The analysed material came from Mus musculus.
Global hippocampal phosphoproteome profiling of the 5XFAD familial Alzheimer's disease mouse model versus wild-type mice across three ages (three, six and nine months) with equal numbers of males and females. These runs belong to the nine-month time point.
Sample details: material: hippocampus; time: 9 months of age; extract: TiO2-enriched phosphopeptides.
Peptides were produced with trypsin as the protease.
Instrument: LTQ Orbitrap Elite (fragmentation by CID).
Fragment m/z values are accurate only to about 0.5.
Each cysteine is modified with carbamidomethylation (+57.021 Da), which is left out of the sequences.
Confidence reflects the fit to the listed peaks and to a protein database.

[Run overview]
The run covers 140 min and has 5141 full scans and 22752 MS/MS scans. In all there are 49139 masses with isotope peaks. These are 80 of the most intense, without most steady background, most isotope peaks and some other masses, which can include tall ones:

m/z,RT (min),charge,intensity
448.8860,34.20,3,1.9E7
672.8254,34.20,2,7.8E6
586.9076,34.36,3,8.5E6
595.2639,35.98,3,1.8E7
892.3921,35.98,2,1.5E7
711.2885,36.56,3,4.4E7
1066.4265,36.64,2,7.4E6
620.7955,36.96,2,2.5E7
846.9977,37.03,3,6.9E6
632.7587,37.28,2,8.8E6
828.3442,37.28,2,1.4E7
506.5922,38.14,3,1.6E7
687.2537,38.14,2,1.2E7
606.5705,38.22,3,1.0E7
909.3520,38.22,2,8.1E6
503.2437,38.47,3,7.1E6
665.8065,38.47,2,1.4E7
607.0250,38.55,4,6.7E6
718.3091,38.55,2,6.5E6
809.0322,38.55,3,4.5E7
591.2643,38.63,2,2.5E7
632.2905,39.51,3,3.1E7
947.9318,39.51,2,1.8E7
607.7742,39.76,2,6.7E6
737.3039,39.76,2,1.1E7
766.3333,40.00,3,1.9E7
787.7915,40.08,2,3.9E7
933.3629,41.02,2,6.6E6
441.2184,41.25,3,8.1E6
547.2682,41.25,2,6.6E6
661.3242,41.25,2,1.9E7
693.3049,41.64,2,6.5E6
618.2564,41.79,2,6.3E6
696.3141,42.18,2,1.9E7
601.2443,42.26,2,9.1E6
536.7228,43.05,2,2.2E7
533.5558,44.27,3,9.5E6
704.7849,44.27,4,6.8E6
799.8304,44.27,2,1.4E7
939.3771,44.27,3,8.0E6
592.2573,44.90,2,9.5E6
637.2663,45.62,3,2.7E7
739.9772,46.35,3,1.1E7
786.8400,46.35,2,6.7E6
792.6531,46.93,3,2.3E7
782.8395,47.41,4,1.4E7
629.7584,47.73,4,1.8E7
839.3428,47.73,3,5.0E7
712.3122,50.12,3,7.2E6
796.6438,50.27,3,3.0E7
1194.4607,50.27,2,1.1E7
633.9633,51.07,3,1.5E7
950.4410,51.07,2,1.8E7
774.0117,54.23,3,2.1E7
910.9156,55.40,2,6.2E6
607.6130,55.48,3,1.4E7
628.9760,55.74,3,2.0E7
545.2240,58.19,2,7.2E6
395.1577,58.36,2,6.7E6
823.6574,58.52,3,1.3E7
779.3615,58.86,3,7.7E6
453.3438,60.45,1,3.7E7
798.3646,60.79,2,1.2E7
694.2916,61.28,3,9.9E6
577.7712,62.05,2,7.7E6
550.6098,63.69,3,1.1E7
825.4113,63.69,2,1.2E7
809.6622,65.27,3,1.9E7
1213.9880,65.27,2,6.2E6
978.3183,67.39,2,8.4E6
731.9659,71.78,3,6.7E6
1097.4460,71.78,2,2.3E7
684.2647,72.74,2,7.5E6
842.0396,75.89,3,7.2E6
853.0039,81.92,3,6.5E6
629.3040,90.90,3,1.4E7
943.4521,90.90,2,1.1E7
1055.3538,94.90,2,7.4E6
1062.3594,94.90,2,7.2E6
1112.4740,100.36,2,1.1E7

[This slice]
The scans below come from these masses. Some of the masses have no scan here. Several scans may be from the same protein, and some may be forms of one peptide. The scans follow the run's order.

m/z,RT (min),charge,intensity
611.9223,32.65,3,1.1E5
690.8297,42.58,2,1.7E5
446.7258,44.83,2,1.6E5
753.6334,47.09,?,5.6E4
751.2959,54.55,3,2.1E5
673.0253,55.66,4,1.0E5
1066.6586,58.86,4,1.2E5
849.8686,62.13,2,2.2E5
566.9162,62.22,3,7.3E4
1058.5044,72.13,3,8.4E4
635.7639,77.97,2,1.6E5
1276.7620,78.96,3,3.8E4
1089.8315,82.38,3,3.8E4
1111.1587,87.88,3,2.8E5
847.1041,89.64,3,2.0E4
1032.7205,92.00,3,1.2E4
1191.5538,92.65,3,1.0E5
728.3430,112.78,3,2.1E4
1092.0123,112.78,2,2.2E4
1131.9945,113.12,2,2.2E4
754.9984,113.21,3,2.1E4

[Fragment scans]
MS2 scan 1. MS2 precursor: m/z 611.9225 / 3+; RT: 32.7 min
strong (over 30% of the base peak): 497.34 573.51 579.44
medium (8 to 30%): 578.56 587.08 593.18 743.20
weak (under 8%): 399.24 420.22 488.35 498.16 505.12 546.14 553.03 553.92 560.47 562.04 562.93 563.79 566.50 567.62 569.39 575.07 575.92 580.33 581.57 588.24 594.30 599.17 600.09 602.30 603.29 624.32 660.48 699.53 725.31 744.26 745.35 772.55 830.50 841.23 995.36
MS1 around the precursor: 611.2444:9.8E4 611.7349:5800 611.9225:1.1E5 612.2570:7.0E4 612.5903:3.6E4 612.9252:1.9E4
Ranked matches:
  GREEDSS(+79.97)PGPQSQSHR: fair, 70%
  GREEDS(+79.97)SPGPQSQSHR: speculative, 20%
Annotation under the best match:
497.34 → y9++
562.04 → b11-H3PO4++
579.44 → prec-H3PO4+++
587.08 → b5 or y15-H2O+++
593.18 → y15+++
624.32 → y11++
743.20 → b7-H3PO4
744.26 → b7-H3PO4 iso1
995.36 → b9

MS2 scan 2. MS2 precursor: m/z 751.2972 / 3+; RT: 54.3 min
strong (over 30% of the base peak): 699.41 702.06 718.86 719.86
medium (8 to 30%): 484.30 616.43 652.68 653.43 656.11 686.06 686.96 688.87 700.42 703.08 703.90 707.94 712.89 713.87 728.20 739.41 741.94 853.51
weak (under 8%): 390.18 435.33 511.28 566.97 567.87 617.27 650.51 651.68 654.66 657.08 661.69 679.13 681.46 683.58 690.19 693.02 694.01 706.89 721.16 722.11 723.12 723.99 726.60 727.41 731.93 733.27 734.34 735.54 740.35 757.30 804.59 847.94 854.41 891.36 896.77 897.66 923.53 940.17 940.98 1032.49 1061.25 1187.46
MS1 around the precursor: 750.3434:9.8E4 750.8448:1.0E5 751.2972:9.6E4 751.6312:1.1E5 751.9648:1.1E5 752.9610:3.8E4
Ranked matches:
  MGPSSSPIPS(+79.97)PS(+79.97)PS(+79.97)PTDSKR: good, 85%
Annotation:
390.18 → y3
435.33 → y8-H3PO4++
484.30 → y8++
616.43 → y10++
688.87 → y18+++
699.41 → y12-H3PO4++ or y11++
707.94 → y19+++
718.86 → prec-H3PO4+++
739.41 → b8-H2O or y12-H2O++
757.30 → b8
847.94 → y15-H3PO4++
853.51 → y14++
891.36 → y16-H3PO4++
1032.49 → y18++
1187.46 → b12-H3PO4

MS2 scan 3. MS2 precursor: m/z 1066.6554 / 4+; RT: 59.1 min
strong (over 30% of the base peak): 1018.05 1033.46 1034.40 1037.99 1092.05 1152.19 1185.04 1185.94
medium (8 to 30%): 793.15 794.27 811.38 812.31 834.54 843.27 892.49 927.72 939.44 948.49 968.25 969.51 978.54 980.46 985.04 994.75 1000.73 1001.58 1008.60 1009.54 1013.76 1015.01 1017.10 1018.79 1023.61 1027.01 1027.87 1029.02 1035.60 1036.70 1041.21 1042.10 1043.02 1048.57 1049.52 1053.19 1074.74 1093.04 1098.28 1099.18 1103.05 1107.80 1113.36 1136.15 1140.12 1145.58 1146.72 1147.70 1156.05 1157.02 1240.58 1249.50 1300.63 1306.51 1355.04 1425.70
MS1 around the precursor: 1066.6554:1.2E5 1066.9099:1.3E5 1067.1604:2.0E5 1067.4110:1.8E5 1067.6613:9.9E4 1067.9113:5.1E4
Ranked matches:
  FTGYQTIQQQS(+79.97)SSETEGEGGNTADAS(+79.97)S(+79.97)EEEGDRVEDGK: speculative, 20%
  FTGYQTIQQQSSS(+79.97)ETEGEGGNTADAS(+79.97)S(+79.97)EEEGDRVEDGK: speculative, 15%
  FTGYQTIQQQSS(+79.97)SETEGEGGNTADAS(+79.97)S(+79.97)EEEGDRVEDGK: speculative, 15%
Annotation under the best match:
811.38 → b7
812.31 → b7 iso1
939.44 → b8
1049.52 → b9-H2O or b20-H3PO4++
1092.05 → y20++
1152.19 → y31+++
1185.04 → y22++
1249.50 → y23++

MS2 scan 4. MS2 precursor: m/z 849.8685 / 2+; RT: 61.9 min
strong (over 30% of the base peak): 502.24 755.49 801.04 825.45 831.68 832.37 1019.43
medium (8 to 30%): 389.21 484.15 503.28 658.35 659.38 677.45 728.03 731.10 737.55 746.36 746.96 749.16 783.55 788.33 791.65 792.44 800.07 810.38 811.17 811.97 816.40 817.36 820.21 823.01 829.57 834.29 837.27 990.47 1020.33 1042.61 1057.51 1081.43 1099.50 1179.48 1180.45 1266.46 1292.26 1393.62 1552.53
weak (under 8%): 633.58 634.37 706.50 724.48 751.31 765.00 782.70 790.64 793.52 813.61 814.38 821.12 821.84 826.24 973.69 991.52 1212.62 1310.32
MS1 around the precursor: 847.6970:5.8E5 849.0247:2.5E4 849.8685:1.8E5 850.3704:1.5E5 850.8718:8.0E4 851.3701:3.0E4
Ranked matches:
  EDTSSCS(+79.97)PPGVLLEK: good, 95%
Annotation:
389.21 → y3
502.24 → y4
503.28 → y4 iso1
658.35 → y6
677.45 → y12++
728.03 → y13++
749.16 → b7-H3PO4
755.49 → y7
801.04 → prec-H3PO4++
1019.43 → y9
1020.33 → y9 iso1
1081.43 → y10-H3PO4
1099.50 → b11-H3PO4
1179.48 → y10
1180.45 → y10 iso1
1212.62 → b12-H3PO4
1266.46 → y11
1310.32 → b12
1552.53 → b14

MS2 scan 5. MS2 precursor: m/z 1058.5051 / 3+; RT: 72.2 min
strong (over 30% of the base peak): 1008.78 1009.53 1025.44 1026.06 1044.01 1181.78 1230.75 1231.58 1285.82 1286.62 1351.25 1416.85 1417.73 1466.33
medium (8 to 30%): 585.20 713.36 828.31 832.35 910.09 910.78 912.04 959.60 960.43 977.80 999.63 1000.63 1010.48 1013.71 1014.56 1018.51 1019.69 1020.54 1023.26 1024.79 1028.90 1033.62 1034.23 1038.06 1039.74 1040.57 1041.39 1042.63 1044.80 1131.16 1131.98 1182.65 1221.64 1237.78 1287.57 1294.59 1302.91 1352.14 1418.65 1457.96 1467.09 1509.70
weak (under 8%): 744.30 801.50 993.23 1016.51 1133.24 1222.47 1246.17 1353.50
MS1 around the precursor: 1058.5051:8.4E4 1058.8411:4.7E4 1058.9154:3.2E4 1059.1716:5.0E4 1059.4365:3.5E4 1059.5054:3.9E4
Ranked matches:
  LQVMIQPSEDIVRPENGPEQPQAGS(+79.97)SASK as its M+1 isotope: speculative, 35%
  LQVMIQPSEDIVRPENGPEQPQAGSSAS(+79.97)K as its M+1 isotope: speculative, 25%
  LQVMIQPSEDIVRPENGPEQPQAGSS(+79.97)ASK as its M+1 isotope: speculative, 25%
  LQVMIQPSEDIVRPEN(+0.98)GPEQPQAGSS(+79.97)ASK: speculative, 5%
Annotation under the best match:
585.20 → b5 or y11++
832.35 → y16++
910.09 → y17++
912.04 → y9
959.60 → y18++
977.80 → y27+++
993.23 → b18-H2O++
1016.51 → y19++
1024.79 → y20-H3PO4++
1025.44 → prec-H3PO4+++
1026.06 → b9
1131.16 → b20++
1133.24 → y22-H3PO4++
1181.78 → y22++
1230.75 → y23++
1294.59 → y24++
1351.25 → y25++
1353.50 → b12
1416.85 → y26++ or y27-H3PO4++
1466.33 → y27++
1509.70 → b13

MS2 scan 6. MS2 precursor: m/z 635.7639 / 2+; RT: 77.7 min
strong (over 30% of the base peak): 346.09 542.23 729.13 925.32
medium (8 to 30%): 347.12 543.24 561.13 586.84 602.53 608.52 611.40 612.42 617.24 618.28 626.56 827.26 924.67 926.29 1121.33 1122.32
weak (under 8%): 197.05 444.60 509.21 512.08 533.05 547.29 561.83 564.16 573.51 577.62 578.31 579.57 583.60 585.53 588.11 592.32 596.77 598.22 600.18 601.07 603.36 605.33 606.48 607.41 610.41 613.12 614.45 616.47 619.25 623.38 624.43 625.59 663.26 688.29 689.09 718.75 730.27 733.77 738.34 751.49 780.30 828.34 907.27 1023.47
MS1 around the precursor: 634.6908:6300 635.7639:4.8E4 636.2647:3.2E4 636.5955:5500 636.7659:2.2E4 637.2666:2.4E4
Ranked matches:
  S(+79.97)PTS(+79.97)PVPVPVM: fair, 70%
  SPT(+79.97)S(+79.97)PVPVPVM: speculative, 20%
  S(+79.97)PT(+79.97)SPVPVPVM: speculative, 10%
Annotation under the best match:
346.09 → y3
533.05 → b4
542.23 → y5
543.24 → y5 iso1
586.84 → prec-H3PO4++
626.56 → prec-H2O++
729.13 → b6
730.27 → b6 iso1
738.34 → y7
827.26 → b8-H3PO4
828.34 → b8-H3PO4 iso1
907.27 → b8-H2O
925.32 → b8
926.29 → b8 iso1
1023.47 → b10-H3PO4
1121.33 → b10
1122.32 → b10 iso1

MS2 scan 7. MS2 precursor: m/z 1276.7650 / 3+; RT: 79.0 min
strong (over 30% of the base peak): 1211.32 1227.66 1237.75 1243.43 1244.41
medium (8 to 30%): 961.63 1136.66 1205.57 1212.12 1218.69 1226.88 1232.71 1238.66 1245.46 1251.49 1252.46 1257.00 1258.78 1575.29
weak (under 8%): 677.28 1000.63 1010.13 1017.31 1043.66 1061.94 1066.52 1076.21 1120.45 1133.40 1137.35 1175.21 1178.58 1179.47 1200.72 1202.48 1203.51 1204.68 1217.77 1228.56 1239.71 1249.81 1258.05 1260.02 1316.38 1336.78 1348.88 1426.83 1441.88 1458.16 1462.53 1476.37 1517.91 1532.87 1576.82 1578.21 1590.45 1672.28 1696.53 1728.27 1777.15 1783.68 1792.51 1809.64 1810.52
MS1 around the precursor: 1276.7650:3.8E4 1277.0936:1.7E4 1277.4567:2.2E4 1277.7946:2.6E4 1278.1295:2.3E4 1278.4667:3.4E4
Ranked matches: unknown

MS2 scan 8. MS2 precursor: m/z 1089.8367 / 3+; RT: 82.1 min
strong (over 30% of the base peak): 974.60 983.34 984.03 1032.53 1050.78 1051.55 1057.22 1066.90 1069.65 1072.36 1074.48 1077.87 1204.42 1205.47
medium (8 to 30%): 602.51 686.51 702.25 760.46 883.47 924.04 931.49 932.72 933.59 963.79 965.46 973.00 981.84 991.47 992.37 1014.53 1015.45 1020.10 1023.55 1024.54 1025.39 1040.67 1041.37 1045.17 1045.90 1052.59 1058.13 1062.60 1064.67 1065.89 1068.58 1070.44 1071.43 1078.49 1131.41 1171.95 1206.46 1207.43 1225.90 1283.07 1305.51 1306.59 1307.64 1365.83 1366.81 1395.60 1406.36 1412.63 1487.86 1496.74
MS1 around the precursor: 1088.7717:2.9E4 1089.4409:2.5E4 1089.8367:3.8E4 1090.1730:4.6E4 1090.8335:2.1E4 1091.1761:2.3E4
Ranked matches:
  KLES(+79.97)PPPSTNPFLEDETTPEM(+15.99)EELALEK: fair, 70%
  KLESPPPS(+79.97)TNPFLEDETTPEM(+15.99)EELALEK: speculative, 15%
Annotation under the best match:
702.25 → y6
760.46 → b14-H3PO4++
931.49 → b16++
981.84 → b17++
983.34 → b18-H3PO4++
1032.53 → b18++
1057.22 → prec-H3PO4+++
1131.41 → b10
1204.42 → y10
1205.47 → y10 iso1
1305.51 → y11
1365.83 → y24++
1487.86 → b26-H2O++
1496.74 → b26++

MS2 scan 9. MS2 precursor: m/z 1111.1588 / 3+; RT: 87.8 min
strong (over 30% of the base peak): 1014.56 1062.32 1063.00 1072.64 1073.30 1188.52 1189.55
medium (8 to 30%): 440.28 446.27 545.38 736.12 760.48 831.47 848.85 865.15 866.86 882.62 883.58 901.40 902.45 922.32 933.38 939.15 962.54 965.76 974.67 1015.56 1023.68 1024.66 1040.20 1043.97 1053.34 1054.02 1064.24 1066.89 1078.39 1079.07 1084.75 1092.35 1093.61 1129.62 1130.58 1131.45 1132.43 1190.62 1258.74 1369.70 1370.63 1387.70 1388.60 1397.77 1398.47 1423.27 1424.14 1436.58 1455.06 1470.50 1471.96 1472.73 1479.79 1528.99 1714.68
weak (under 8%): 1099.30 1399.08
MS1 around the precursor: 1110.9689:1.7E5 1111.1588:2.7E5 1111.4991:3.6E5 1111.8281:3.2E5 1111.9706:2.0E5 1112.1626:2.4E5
Ranked matches:
  KLES(+79.97)PPPSTNPFLEDETT(+79.97)PEMEELALEK: fair, 75%
  KLESPPPS(+79.97)TNPFLEDETT(+79.97)PEMEELALEK: speculative, 10%
  KLES(+79.97)PPPSTNPFLEDET(+79.97)TPEMEELALEK: speculative, 5%
Annotation under the best match:
440.28 → b4-H3PO4
760.48 → b14-H3PO4++
831.47 → y7
866.86 → b15++
882.62 → b16-H3PO4++
922.32 → y15++ or b16-H2O++
962.54 → y8
1023.68 → b18-H3PO4++
1072.64 → b18++
1131.45 → b10
1132.43 → b10 iso1
1188.52 → y10
1189.55 → y10 iso1
1369.70 → y11
1370.63 → y11 iso1
1387.70 → b24-H3PO4++
1397.77 → y24++
1423.27 → b25-H3PO4++
1436.58 → b24++
1470.50 → y12
1471.96 → b25++ or y25-H2O++
1479.79 → b26-H3PO4++
1528.99 → b26++
1714.68 → y14

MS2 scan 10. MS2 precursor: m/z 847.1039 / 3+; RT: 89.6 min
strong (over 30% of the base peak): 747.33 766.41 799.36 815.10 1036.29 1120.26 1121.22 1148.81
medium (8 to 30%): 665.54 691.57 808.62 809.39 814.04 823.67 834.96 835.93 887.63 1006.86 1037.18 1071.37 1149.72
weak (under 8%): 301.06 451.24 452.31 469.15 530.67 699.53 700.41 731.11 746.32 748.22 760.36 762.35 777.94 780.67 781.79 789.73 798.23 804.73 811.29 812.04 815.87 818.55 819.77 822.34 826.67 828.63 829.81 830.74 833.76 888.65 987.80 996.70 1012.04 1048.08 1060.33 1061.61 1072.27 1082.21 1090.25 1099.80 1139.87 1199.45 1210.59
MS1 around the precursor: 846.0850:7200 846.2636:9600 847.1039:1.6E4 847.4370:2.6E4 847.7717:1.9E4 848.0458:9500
Ranked matches:
  GSVGPAPSLSELDLRPPS(+79.97)PINLSR: good, 85%
Annotation:
301.06 → b4
451.24 → b6-H2O
469.15 → b6
665.54 → y11++
699.53 → y6
747.33 → y20+++
766.41 → b9
799.36 → y22+++
834.96 → y14-H2O++
887.63 → y15++
1036.29 → y18++
1071.37 → y20-H3PO4++ or y19++
1099.80 → y21-H3PO4++
1120.26 → y20++
1148.81 → y21++
1210.59 → b13

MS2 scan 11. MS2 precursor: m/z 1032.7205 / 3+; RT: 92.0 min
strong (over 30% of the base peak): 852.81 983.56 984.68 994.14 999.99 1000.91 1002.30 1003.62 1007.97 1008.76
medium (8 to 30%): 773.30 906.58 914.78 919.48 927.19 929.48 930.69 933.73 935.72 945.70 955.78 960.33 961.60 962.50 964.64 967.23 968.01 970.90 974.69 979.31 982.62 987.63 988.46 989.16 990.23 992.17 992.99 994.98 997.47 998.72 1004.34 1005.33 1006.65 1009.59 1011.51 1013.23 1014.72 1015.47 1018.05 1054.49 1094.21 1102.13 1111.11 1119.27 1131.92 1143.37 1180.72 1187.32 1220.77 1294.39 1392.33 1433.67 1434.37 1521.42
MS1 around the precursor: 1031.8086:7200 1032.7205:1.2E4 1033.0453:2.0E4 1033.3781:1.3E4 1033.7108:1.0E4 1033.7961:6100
Ranked matches:
  GHLTSLQDAMCETMEGQLS(+79.97)SDPDS(+79.97)DPD: speculative, 30%
  GHLTSLQDAMCETMEGQLS(+79.97)S(+79.97)DPDSDPD: speculative, 25%
  GHLTSLQDAMCETMEGQLSS(+79.97)DPDS(+79.97)DPD: speculative, 20%
Annotation under the best match:
852.81 → b15++
927.19 → y8
945.70 → b17++
999.99 → prec-H3PO4+++
1002.30 → b18++
1054.49 → b10
1094.21 → y9
1294.39 → y12-H3PO4
1392.33 → y12
1433.67 → b25++
1521.42 → y13

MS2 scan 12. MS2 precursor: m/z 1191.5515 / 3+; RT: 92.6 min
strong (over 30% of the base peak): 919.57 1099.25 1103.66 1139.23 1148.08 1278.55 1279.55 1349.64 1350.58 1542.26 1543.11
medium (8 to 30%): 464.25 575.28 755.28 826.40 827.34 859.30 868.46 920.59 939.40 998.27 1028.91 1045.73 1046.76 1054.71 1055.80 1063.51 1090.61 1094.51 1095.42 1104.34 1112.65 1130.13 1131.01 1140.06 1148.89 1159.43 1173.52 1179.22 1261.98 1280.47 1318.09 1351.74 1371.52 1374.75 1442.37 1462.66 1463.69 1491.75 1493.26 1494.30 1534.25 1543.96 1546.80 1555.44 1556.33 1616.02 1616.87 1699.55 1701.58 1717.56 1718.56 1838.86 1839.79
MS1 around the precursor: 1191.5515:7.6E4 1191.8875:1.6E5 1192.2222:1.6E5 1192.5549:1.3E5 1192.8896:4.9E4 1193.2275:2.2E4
Ranked matches:
  ENVFPGS(+79.97)TTRTFCGTPDYIAPEIIAYQPYGK: tentative, 45%
  ENVFPGSTTRTFCGT(+79.97)PDYIAPEIIAYQPYGK: speculative, 15%
  ENVFPGSTT(+79.97)RTFCGTPDYIAPEIIAYQPYGK: speculative, 10%
  ENVFPGST(+79.97)TRTFCGTPDYIAPEIIAYQPYGK: speculative, 10%
Annotation under the best match:
464.25 → y4
575.28 → y5-NH3
755.28 → y6
826.40 → y7
827.34 → y7 iso1
859.30 → b15-H2O++
868.46 → b15++
919.57 → y16++
939.40 → y8
998.27 → y18++
1055.80 → b18++
1063.51 → b19-H3PO4++
1099.25 → b20-H3PO4++
1103.66 → b19-H2O++
1112.65 → b19++
1148.08 → b20++
1278.55 → y11
1279.55 → y11 iso1
1349.64 → y12
1350.58 → y12 iso1
1442.37 → b26-H3PO4++
1462.66 → y13
1463.69 → y13 iso1
1493.26 → y27-H3PO4++
1542.26 → y27++
1555.44 → b27++
1616.02 → y28++

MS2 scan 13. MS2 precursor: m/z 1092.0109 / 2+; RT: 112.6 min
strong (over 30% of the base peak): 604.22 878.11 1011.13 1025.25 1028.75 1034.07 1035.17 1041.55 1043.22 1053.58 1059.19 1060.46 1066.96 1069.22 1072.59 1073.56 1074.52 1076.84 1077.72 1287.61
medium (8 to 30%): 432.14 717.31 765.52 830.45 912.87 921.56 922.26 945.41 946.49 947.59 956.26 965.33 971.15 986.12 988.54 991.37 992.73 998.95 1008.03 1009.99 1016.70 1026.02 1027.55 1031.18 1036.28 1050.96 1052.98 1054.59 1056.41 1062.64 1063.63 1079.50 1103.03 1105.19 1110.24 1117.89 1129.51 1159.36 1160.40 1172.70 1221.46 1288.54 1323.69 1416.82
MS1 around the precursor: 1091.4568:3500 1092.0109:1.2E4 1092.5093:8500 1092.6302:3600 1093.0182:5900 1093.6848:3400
Ranked matches:
  S(+79.97)SSSPELQTLQDILGDLGDK: fair, 75%
  SSSS(+79.97)PELQTLQDILGDLGDK: speculative, 10%
  SS(+79.97)SSPELQTLQDILGDLGDK: speculative, 5%
  SSS(+79.97)SPELQTLQDILGDLGDK: speculative, 5%
Annotation under the best match:
432.14 → y4
604.22 → y6
717.31 → y7
830.45 → y8
878.11 → y16++
921.56 → y17++
945.41 → y9
1043.22 → prec-H3PO4++
1056.41 → y10-NH3
1073.56 → y10
1110.24 → b10
1221.46 → b11-NH3
1287.61 → y12
1288.54 → y12 iso1

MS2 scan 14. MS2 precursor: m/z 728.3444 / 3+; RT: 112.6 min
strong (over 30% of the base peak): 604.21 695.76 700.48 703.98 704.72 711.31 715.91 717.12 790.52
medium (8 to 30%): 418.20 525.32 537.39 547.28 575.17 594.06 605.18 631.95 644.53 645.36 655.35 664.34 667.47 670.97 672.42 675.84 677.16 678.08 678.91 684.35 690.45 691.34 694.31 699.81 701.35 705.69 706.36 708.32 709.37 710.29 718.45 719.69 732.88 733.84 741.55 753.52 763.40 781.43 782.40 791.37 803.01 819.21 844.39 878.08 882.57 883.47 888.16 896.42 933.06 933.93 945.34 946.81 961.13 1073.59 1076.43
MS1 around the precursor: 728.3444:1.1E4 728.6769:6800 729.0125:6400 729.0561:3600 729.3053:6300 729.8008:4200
Ranked matches:
  SSSS(+79.97)PELQTLQDILGDLGDK: tentative, 45%
  S(+79.97)SSSPELQTLQDILGDLGDK: speculative, 25%
  SS(+79.97)SSPELQTLQDILGDLGDK: speculative, 15%
  SSS(+79.97)SPELQTLQDILGDLGDK: speculative, 10%
Annotation under the best match:
537.39 → y10++
547.28 → y5
594.06 → y11++
604.21 → y6
605.18 → y6 iso1
644.53 → y12++
677.16 → b12++
695.76 → prec-H3PO4+++
708.32 → y13++
717.12 → y7
733.84 → b13++
741.55 → b14-H3PO4++
790.52 → b14++
878.08 → y16++
896.42 → b8
933.06 → b17++
945.34 → y9
1073.59 → y10

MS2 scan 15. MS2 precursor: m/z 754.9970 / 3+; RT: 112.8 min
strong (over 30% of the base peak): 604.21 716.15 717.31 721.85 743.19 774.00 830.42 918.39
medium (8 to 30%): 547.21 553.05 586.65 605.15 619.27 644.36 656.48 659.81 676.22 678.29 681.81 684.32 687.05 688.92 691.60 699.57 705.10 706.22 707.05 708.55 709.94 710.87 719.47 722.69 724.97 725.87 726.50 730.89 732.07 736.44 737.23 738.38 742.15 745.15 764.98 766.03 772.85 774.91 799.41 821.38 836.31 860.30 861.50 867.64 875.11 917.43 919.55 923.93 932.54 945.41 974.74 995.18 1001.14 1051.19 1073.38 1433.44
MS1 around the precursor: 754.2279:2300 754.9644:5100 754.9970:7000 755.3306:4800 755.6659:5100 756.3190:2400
Ranked matches:
  S(+79.97)SSS(+79.97)PELQTLQDILGDLGDK: speculative, 30%
  SSS(+79.97)S(+79.97)PELQTLQDILGDLGDK: speculative, 20%
  SS(+79.97)SS(+79.97)PELQTLQDILGDLGDK: speculative, 15%
  S(+79.97)SS(+79.97)SPELQTLQDILGDLGDK: speculative, 5%
Annotation under the best match:
547.21 → y5
604.21 → y6
605.15 → y6 iso1
644.36 → y12++
659.81 → b11++
724.97 → b13-H3PO4++
764.98 → y14++ or b13-H2O++
774.00 → b13++
830.42 → y8
867.64 → b16-H3PO4++
923.93 → b17-H3PO4++
945.41 → y9
1073.38 → y10
1433.44 → b12

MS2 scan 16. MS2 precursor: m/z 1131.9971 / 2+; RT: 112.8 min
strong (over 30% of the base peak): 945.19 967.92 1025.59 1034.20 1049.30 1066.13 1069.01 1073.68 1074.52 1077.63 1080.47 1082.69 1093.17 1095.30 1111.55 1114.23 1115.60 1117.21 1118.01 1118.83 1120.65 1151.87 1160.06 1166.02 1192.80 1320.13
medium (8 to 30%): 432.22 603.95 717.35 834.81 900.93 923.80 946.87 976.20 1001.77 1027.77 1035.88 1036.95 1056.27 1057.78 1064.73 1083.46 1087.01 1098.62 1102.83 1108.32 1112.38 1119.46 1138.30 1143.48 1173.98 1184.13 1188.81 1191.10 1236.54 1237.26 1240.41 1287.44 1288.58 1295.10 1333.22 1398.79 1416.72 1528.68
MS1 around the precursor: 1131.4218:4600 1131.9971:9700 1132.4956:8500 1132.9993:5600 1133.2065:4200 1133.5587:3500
Ranked matches:
  S(+79.97)SSS(+79.97)PELQTLQDILGDLGDK: tentative, 40%
  SSS(+79.97)S(+79.97)PELQTLQDILGDLGDK: speculative, 15%
  SS(+79.97)SS(+79.97)PELQTLQDILGDLGDK: speculative, 10%
  S(+79.97)SS(+79.97)SPELQTLQDILGDLGDK: speculative, 10%
Annotation under the best match:
432.22 → y4
717.35 → y7 or b6-H2O
976.20 → b8
1073.68 → y10
1074.52 → y10 iso1
1077.63 → b9
1082.69 → prec-H3PO4++
1398.79 → y13-NH3
1416.72 → b12-NH3
1528.68 → b13-H2O or y14

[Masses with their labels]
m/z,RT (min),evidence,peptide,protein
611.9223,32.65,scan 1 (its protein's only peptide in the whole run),GREEDSS(+79.97)PGPQSQSHR (site uncertain),Zrsr2-ps1 (rests on one peptide)
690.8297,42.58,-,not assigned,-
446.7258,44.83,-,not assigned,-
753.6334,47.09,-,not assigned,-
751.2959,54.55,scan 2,MGPSSSPIPS(+79.97)PS(+79.97)PS(+79.97)PTDSKR,Prkcg
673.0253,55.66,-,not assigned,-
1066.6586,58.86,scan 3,FTGYQTIQQQS(+79.97)SSETEGEGGNTADAS(+79.97)S(+79.97)EEEGDRVEDGK (only a guess),"Hdgfl3, if the peptide is right"
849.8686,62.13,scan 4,EDTSSCS(+79.97)PPGVLLEK,Arhgap39
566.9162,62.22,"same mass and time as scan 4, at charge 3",EDTSSCS(+79.97)PPGVLLEK,Arhgap39
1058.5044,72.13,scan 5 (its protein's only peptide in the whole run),LQVMIQPSEDIVRPENGPEQPQAGS(+79.97)SASK as its M+1 isotope (modification uncertain),Slc6a1 (rests on one peptide)
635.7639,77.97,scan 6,S(+79.97)PTS(+79.97)PVPVPVM (site uncertain),Prkcg
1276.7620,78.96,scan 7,not assigned,-
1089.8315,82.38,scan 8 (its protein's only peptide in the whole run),KLES(+79.97)PPPSTNPFLEDETTPEM(+15.99)EELALEK (site uncertain),Vps53 (rests on one peptide)
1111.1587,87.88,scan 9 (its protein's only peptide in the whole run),KLES(+79.97)PPPSTNPFLEDETT(+79.97)PEMEELALEK (site uncertain),Vps53 (rests on one peptide)
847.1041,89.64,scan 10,GSVGPAPSLSELDLRPPS(+79.97)PINLSR,Prrt3
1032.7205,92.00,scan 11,GHLTSLQDAMCETMEGQLS(+79.97)SDPDS(+79.97)DPD (only a guess),"Ric8a, if the peptide is right"
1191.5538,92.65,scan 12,ENVFPGS(+79.97)TTRTFCGTPDYIAPEIIAYQPYGK (only a guess),"Prkcg, if the peptide is right"
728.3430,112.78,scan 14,SSSS(+79.97)PELQTLQDILGDLGDK (site uncertain),Tsc2
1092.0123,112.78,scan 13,S(+79.97)SSSPELQTLQDILGDLGDK (site uncertain),Tsc2
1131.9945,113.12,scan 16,S(+79.97)SSS(+79.97)PELQTLQDILGDLGDK (only a guess),"Tsc2, if the peptide is right"
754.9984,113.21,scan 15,S(+79.97)SSS(+79.97)PELQTLQDILGDLGDK (only a guess),"Tsc2, if the peptide is right"

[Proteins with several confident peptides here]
- Scans 2 and 6: 2 peptides of Protein kinase C gamma type (Prkcg, P63318). These scans cover residues 317-336 and 687-697 of its 697 residues. Scan 12 may belong here too.